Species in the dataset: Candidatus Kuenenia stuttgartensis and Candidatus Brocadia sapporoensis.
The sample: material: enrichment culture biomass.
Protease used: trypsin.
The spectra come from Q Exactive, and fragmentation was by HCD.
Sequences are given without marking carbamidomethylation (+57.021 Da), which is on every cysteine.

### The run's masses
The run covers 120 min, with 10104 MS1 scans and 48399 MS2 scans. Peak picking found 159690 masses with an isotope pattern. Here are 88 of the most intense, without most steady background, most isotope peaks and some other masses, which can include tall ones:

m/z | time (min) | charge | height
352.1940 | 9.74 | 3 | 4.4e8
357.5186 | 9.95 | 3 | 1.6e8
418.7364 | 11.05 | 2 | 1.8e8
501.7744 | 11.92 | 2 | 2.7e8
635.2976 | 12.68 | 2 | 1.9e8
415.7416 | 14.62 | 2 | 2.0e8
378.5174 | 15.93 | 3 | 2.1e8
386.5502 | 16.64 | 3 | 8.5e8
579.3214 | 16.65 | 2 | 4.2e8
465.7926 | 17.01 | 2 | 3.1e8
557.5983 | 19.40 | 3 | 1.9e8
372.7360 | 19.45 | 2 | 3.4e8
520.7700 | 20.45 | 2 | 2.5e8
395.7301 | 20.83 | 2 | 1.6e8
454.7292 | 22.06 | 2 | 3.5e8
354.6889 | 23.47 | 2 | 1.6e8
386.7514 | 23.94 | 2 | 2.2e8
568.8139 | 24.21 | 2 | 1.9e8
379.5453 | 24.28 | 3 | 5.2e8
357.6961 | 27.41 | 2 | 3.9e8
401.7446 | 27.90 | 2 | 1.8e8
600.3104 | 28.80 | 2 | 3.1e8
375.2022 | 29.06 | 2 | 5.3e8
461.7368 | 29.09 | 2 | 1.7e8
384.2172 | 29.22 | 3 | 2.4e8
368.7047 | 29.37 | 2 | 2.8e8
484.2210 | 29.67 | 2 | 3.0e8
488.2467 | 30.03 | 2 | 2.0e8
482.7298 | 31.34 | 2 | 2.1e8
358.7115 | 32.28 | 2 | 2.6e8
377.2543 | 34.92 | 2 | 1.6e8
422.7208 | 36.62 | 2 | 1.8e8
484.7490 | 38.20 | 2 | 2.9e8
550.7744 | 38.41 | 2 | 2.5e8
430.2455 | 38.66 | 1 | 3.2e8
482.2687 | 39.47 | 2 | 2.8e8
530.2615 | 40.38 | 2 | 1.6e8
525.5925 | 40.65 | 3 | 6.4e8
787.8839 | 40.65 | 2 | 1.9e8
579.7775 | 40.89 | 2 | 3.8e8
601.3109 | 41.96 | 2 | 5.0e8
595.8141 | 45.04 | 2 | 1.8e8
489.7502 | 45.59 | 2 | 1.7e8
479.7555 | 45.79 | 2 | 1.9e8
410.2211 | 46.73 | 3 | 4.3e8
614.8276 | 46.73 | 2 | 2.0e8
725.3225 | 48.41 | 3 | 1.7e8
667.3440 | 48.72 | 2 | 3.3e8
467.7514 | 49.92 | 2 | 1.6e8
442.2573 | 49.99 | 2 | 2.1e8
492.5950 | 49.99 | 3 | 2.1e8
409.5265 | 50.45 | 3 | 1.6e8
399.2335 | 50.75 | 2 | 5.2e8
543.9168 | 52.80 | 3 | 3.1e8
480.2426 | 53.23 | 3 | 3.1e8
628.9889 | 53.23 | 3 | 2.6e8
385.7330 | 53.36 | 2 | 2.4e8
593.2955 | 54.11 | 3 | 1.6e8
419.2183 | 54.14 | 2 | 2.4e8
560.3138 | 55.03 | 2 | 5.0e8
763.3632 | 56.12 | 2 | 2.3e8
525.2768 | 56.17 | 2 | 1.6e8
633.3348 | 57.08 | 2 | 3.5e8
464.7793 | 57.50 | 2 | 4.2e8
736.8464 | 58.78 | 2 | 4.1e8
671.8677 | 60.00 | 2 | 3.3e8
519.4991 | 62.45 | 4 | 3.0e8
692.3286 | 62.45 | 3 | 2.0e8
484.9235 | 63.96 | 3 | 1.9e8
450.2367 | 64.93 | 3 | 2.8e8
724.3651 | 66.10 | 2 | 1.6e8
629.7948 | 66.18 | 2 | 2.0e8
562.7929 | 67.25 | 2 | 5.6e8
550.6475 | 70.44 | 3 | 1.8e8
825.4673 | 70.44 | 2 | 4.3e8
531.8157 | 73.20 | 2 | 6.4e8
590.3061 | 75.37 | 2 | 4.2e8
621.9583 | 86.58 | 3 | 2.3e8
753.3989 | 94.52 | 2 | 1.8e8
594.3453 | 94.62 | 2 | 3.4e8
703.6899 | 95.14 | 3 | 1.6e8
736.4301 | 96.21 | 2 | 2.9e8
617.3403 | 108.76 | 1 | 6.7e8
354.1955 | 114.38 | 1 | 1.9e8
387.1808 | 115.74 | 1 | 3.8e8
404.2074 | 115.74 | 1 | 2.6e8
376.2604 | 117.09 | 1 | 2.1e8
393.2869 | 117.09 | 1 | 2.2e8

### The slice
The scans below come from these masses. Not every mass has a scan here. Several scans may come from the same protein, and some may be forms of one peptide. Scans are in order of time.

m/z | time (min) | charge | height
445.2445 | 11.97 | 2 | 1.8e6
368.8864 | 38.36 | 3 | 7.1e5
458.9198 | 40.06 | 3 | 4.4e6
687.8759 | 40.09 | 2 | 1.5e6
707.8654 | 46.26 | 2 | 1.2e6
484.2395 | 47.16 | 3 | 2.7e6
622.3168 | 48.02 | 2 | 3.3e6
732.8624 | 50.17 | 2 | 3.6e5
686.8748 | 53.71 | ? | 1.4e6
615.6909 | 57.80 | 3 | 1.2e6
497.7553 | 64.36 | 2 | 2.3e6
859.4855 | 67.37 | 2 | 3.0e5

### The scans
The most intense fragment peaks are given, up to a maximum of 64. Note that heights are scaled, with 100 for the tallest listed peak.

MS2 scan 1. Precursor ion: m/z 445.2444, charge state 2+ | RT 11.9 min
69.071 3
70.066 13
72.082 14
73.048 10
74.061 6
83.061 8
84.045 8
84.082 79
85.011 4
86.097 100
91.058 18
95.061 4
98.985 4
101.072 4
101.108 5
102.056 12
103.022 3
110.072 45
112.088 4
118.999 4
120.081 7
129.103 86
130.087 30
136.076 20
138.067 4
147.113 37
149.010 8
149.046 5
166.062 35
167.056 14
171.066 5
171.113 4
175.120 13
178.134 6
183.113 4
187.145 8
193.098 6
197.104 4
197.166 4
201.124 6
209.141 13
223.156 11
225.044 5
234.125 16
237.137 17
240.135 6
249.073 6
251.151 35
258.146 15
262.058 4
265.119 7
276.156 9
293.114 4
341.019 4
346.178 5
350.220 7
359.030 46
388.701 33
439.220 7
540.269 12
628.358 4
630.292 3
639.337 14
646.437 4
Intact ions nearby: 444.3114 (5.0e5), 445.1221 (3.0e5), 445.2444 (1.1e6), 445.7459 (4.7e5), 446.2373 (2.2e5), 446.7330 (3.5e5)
Peak labels:
147.113	y1+
276.156	y2+
439.220	y3+
540.269	y4+
639.337	y5+
388.701	y6++
251.151	b2+
350.220	b3+
129.103	y1-H2O+
130.087	y1-NH3+
258.146	y2-H2O+
223.156	a2+
183.113	internal VT-H2O
201.124	internal VT
209.141	internal HV-CO
237.137	internal HV
265.119	internal TY
293.114	internal YE
72.082	V immonium
74.061	T immonium
84.045	E-H2O immonium
84.082	K-NH3 immonium
86.097	L/I immonium
101.108	K immonium
102.056	E immonium
110.072	H immonium
136.076	Y immonium
Proposed peptide: IHVTYEK
Probability: 99%
Next best: n/a

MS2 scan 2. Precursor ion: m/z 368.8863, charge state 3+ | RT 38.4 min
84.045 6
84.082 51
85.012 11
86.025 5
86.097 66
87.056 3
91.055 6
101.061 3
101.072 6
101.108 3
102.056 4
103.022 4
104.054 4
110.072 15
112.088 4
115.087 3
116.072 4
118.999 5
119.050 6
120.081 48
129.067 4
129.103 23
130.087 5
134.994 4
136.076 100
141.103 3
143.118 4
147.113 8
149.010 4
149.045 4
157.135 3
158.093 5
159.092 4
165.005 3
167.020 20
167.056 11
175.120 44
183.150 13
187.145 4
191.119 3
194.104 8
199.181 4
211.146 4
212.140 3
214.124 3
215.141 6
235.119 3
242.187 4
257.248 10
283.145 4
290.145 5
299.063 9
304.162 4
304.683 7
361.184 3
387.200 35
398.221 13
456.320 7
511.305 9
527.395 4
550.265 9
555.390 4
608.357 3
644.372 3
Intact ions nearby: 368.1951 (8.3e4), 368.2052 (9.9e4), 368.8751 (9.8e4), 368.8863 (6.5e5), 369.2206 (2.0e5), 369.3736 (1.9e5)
Peak labels:
175.120	y1+
290.145	y2+
387.200	y3+
194.104	y3++
550.265	y4+
242.187	b2+
456.320	b4+
555.390	b5+
158.093	y1-NH3+
101.108	a1+
527.395	a5+
187.145	internal LT-CO
215.141	internal LT
84.082	K-NH3 immonium
86.097	L/I immonium
112.088	R-NH3 immonium
136.076	Y immonium
Proposed peptide: KLTLVYPDR
Probability: 99%
Next best: n/a

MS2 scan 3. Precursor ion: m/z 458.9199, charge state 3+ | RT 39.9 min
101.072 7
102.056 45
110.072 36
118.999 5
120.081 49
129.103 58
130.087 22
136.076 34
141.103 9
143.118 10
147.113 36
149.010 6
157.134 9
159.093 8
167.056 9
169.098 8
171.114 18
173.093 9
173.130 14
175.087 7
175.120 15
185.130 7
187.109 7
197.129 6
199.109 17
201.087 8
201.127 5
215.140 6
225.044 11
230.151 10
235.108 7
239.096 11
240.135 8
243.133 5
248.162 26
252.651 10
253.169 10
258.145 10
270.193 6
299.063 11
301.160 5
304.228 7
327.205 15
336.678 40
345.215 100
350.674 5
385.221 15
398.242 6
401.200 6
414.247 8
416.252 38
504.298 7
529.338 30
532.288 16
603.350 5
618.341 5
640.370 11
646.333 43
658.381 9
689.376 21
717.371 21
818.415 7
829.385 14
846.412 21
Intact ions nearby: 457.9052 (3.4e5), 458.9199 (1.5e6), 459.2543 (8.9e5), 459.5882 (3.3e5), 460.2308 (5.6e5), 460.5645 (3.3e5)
Peak labels:
147.113	y1+
248.162	y2+
345.215	y3+
416.252	y4+
529.338	y5+
658.381	y6+
270.193	b2+
385.221	b3+
532.288	b4+
646.333	b5+
717.371	b6+
846.412	b7+
129.103	y1-H2O+
130.087	y1-NH3+
230.151	y2-H2O+
327.205	y3-H2O+
398.242	y4-H2O+
640.370	y6-H2O+
253.169	b2-NH3+
350.674	b6-NH3++
829.385	b7-NH3+
504.298	a4+
618.341	a5+
689.376	a6+
818.415	a7+
141.103	internal AP-CO
157.134	internal LA-CO
169.098	internal AP
171.114	internal PT-CO
173.093	internal AE-CO
185.130	internal LA
199.109	internal PT
201.087	internal AE
215.140	internal EL-CO
243.133	internal EL
102.056	E immonium
120.081	F immonium
Proposed peptide: IRDFNAELAPTK
Probability: 99%
Next best: n/a

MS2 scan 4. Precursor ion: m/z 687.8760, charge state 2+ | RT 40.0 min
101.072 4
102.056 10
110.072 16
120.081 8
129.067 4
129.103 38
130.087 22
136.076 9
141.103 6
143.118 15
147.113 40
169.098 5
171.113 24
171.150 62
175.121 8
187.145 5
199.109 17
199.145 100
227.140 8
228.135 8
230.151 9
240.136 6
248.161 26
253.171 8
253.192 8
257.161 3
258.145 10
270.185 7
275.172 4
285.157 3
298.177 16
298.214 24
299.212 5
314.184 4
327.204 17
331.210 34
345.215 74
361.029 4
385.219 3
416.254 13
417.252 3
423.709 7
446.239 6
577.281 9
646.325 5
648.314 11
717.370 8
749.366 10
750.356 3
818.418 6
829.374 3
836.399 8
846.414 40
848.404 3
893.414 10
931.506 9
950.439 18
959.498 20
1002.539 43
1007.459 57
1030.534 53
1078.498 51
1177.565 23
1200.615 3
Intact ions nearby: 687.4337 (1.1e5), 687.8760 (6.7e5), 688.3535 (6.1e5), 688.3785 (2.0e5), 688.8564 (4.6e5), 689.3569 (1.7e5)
Same neutral mass as scan 3, in a different charge state and at about the same time. Shared peaks include scan 3's b3+, b6+, b7+, y1+, y2+, y3+ and y4+.
Peak labels:
147.113	y1+
248.161	y2+
345.215	y3+
416.254	y4+
385.219	b3+
717.370	b6+
846.414	b7+
423.709	b7++
959.498	b8+
1030.534	b9+
129.103	y1-H2O+
130.087	y1-NH3+
230.151	y2-H2O+
327.204	y3-H2O+
818.418	a7+
931.506	a8+
1002.539	a9+
102.056	E immonium
120.081	F immonium
Proposed peptide: IRDFNAELAPTK
Probability: 99%
Next best: n/a

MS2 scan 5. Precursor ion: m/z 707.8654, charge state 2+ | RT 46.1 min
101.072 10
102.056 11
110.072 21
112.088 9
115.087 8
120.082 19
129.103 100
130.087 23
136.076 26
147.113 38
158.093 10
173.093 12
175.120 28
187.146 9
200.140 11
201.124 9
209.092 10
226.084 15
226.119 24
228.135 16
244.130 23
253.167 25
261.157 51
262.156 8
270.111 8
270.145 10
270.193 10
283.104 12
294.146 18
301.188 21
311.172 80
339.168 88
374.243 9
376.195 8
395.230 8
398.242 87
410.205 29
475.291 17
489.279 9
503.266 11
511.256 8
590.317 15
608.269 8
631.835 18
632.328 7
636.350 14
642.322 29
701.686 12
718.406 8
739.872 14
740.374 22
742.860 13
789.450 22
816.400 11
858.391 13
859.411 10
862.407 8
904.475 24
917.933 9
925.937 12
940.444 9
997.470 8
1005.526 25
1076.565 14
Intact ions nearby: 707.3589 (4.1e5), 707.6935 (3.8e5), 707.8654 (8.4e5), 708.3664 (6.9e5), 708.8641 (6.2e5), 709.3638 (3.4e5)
Peak labels:
147.113	y1+
261.157	y2+
374.243	y3+
475.291	y4+
590.317	y5+
718.406	y6+
789.450	y7+
395.230	y7++
904.475	y8+
1005.526	y9+
503.266	y9++
1076.565	y10+
226.084	b2+
339.168	b3+
410.205	b4+
511.256	b5+
940.444	b9+
129.103	y1-H2O+
130.087	y1-NH3+
244.130	y2-NH3+
608.269	b6-H2O+
311.172	a3+
173.093	internal AT
200.140	internal AK
228.135	internal NI
101.072	Q immonium
Proposed peptide: (pyro)-QNIATDAKDTINK
Probability: 99%
Next best: n/a

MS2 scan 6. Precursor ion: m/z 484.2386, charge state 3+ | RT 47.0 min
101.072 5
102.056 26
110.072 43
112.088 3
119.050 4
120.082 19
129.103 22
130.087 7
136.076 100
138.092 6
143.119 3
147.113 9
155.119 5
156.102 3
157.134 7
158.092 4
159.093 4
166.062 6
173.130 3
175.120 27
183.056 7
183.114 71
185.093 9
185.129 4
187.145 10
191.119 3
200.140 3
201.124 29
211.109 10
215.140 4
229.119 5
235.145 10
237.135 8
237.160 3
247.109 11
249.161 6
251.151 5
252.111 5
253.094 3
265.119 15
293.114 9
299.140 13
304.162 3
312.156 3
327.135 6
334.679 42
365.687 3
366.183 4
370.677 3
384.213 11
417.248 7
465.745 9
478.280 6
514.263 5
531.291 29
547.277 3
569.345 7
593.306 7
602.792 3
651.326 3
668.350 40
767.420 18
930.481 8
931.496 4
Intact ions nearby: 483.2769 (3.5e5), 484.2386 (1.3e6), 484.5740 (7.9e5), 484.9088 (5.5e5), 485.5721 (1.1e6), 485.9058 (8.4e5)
Peak labels:
175.120	y1+
304.162	y2+
417.248	y3+
531.291	y4+
668.350	y5+
334.679	y5++
767.420	y6+
384.213	y6++
930.481	y7+
465.745	y7++
547.277	y8++
229.119	b2+
158.092	y1-NH3+
514.263	y4-NH3+
651.326	y5-NH3+
602.792	y9-H2O++
211.109	b2-H2O+
102.056	a1+
201.124	a2+
237.135	internal VH
252.111	internal HN
265.119	internal EY-CO
293.114	internal EY
299.140	internal YY-CO
327.135	internal YY
110.072	H immonium
112.088	R-NH3 immonium
136.076	Y immonium
Proposed peptide: EVEYYVHNLER
Probability: 99%
Next best: n/a

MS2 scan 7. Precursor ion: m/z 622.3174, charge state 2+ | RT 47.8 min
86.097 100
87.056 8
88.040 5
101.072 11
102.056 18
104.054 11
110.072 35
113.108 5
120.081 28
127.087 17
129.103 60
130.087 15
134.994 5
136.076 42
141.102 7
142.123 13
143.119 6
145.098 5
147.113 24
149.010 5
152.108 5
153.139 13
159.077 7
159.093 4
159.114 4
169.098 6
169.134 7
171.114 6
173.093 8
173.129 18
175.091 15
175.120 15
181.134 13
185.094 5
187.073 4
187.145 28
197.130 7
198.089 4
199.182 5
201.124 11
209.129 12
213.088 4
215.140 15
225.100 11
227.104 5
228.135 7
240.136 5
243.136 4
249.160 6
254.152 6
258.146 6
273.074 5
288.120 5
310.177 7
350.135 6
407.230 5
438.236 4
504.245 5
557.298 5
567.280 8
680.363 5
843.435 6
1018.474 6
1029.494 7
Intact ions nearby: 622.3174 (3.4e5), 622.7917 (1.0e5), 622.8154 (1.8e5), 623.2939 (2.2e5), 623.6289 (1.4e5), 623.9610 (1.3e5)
Peak labels:
147.113	y1+
310.177	y2+
438.236	y3+
567.280	y4+
680.363	y5+
843.435	y6+
1029.494	y8+
215.140	b2+
129.103	y1-H2O+
130.087	y1-NH3+
197.130	b2-H2O+
254.152	b3-H2O+
187.145	a2+
288.120	internal TGE
350.135	internal GEY
86.097	L/I immonium
101.072	Q immonium
102.056	E immonium
136.076	Y immonium
Proposed peptide: LTGEYIEQYK
Probability: 99%
Next best: n/a

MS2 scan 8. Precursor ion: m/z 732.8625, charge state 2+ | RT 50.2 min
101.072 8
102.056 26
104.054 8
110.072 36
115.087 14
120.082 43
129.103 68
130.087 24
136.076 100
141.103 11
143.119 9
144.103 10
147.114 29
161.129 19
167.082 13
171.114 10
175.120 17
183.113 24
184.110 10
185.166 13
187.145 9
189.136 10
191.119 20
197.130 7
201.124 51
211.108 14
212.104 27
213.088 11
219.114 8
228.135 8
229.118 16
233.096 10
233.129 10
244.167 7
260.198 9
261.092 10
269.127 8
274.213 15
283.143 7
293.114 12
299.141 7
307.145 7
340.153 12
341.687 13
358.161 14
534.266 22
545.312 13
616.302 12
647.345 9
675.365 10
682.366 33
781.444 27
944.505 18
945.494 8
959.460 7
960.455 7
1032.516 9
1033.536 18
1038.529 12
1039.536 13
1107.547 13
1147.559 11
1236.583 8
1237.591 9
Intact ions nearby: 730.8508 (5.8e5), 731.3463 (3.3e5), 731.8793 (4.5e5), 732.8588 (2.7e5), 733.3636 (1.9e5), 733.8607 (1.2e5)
Relative to scan 6, this peptide measures about 14.02 Da heavier. The peaks in common include that scan's b2+ and y1+. Shifted by that mass, divided by the ion's charge: that scan's y4+ to 545.312, y5+ to 682.366, y5++ to 341.687, y6+ to 781.444, y7+ to 944.505.
Peak labels:
175.120	y1+
545.312	y4+
682.366	y5+
341.687	y5++
781.444	y6+
944.505	y7+
1107.547	y8+
1236.583	y9+
229.118	b2+
358.161	b3+
1147.559	b9+
211.108	b2-H2O+
340.153	b3-H2O+
102.056	a1+
201.124	a2+
110.072	H immonium
136.076	Y immonium
1237.591	y9+ iso1
Proposed peptide: EVEYYVHNLE(me)R
Probability: 80%
Next best: EVEYYVHNLER(me) (5%)
Same sequence; the site is what is uncertain.

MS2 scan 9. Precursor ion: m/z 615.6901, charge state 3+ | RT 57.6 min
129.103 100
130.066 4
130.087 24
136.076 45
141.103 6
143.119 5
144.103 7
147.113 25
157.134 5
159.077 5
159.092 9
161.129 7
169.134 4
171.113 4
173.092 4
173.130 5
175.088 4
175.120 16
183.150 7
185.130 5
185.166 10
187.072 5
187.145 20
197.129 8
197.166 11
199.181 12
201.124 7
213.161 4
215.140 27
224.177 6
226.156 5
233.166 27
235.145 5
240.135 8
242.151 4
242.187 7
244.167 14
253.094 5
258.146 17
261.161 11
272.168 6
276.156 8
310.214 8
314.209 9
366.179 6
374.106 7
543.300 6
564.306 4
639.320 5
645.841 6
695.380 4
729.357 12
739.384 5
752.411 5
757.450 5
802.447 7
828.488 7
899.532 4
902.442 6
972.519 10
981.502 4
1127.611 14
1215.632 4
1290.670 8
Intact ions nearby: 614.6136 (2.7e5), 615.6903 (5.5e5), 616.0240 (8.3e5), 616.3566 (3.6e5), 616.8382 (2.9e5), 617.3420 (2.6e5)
Compared with scan 2, this peptide measures about 740.41 Da heavier. The peaks in common include that scan's b2+. Shifted by that mass, divided by the ion's charge: that scan's y3+ to 1127.611 (y9+ here), y3++ to 564.306 (y9++ here), y4+ to 1290.670 (y10+ here).
Peak labels:
147.113	y1+
276.156	y2+
1127.611	y9+
564.306	y9++
1290.670	y10+
645.841	y10++
695.380	y11++
802.447	y13++
242.187	b2+
129.103	y1-H2O+
130.087	y1-NH3+
258.146	y2-H2O+
224.177	b2-H2O+
314.209	internal TLV
136.076	Y immonium
Proposed peptide: KLTLVYPDREIQIEK
Probability: 90%
Next best: n/a

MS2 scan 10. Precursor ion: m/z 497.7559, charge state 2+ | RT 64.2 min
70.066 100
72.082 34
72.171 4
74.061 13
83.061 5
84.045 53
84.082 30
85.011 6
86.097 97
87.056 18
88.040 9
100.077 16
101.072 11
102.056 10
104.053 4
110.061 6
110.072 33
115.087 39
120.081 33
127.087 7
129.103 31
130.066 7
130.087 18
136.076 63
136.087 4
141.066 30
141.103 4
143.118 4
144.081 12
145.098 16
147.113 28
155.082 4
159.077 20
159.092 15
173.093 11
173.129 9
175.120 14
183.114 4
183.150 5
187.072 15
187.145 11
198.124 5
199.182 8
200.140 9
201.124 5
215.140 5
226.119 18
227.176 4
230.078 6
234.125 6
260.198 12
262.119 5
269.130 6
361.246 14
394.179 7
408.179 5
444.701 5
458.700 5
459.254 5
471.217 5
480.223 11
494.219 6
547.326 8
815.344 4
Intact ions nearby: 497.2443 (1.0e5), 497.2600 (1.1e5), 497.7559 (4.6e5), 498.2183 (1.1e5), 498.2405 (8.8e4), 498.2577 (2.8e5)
Peak labels:
147.113	y1+
260.198	y2+
361.246	y3+
547.326	y4+
187.072	b2+
129.103	y1-H2O+
130.087	y1-NH3+
159.077	a2+
74.061	T immonium
84.082	K-NH3 immonium
86.097	L/I immonium
87.056	N immonium
88.040	D immonium
120.081	F immonium
159.092	W immonium
Proposed peptide: ADNFWTLK
Probability: 99%
Next best: n/a

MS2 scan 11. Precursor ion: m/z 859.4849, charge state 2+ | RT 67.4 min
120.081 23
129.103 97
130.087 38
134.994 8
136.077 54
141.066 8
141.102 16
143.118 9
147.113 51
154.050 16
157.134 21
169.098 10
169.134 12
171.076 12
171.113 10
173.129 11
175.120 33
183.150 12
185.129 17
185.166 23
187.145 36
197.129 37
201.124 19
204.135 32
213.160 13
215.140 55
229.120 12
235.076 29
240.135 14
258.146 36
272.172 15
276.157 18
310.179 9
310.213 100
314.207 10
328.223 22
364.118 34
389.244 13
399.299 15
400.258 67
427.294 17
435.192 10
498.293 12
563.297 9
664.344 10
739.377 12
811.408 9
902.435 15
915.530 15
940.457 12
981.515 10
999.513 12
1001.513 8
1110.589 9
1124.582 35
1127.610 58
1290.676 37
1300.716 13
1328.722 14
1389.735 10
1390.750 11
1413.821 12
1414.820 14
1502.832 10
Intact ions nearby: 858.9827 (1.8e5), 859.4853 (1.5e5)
Peak labels:
147.113	y1+
276.157	y2+
389.244	y3+
915.530	y7+
1127.610	y9+
1290.676	y10+
1389.735	y11+
1502.832	y12+
215.140	b2+
328.223	b3+
427.294	b4+
1328.722	b11+
129.103	y1-H2O+
130.087	y1-NH3+
258.146	y2-H2O+
1110.589	y9-NH3+
197.129	b2-H2O+
310.213	b3-H2O+
187.145	a2+
399.299	a4+
185.166	internal LV-CO
213.160	internal LV
314.207	internal TLV
739.377	internal PDREIQ
136.077	Y immonium
1390.750	y11+ iso1
Proposed peptide: LTLVYPDREIQIEK as its M+1 isotope
Probability: 99%
Next best: n/a

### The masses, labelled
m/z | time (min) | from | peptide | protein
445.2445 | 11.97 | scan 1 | IHVTYEK | DUF4340 domain-containing protein (Q1Q2S8)
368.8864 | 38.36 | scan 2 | KLTLVYPDR | DUF4340 domain-containing protein (Q1Q2S8)
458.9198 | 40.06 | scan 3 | IRDFNAELAPTK | DUF4340 domain-containing protein (Q1Q2S8)
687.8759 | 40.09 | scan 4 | IRDFNAELAPTK | DUF4340 domain-containing protein (Q1Q2S8)
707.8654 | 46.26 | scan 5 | (pyro)-QNIATDAKDTINK | DUF4340 domain-containing protein (Q1Q2S8)
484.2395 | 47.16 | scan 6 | EVEYYVHNLER | DUF4340 domain-containing protein (Q1Q2S8)
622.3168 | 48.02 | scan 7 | LTGEYIEQYK | DUF4340 domain-containing protein (Q1Q2S8)
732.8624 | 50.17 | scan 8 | EVEYYVHNLE(me)R (site uncertain) | DUF4340 domain-containing protein (Q1Q2S8)
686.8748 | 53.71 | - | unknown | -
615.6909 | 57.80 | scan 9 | KLTLVYPDREIQIEK | DUF4340 domain-containing protein (Q1Q2S8)
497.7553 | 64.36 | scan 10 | ADNFWTLK | DUF4340 domain-containing protein (Q1Q2S8)
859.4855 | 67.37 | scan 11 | LTLVYPDREIQIEK as its M+1 isotope | DUF4340 domain-containing protein (Q1Q2S8)

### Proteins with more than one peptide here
- Scans 1, 2, 3, 4, 5, 6, 7, 8, 9, 10 and 11: 9 peptides of DUF4340 domain-containing protein (KsCSTR_20450, Q1Q2S8, Kuenenia stuttgartiensis). These scans cover residues 556-562, 571-583, 622-633, 644-666 and 677-697 of its 809 residues.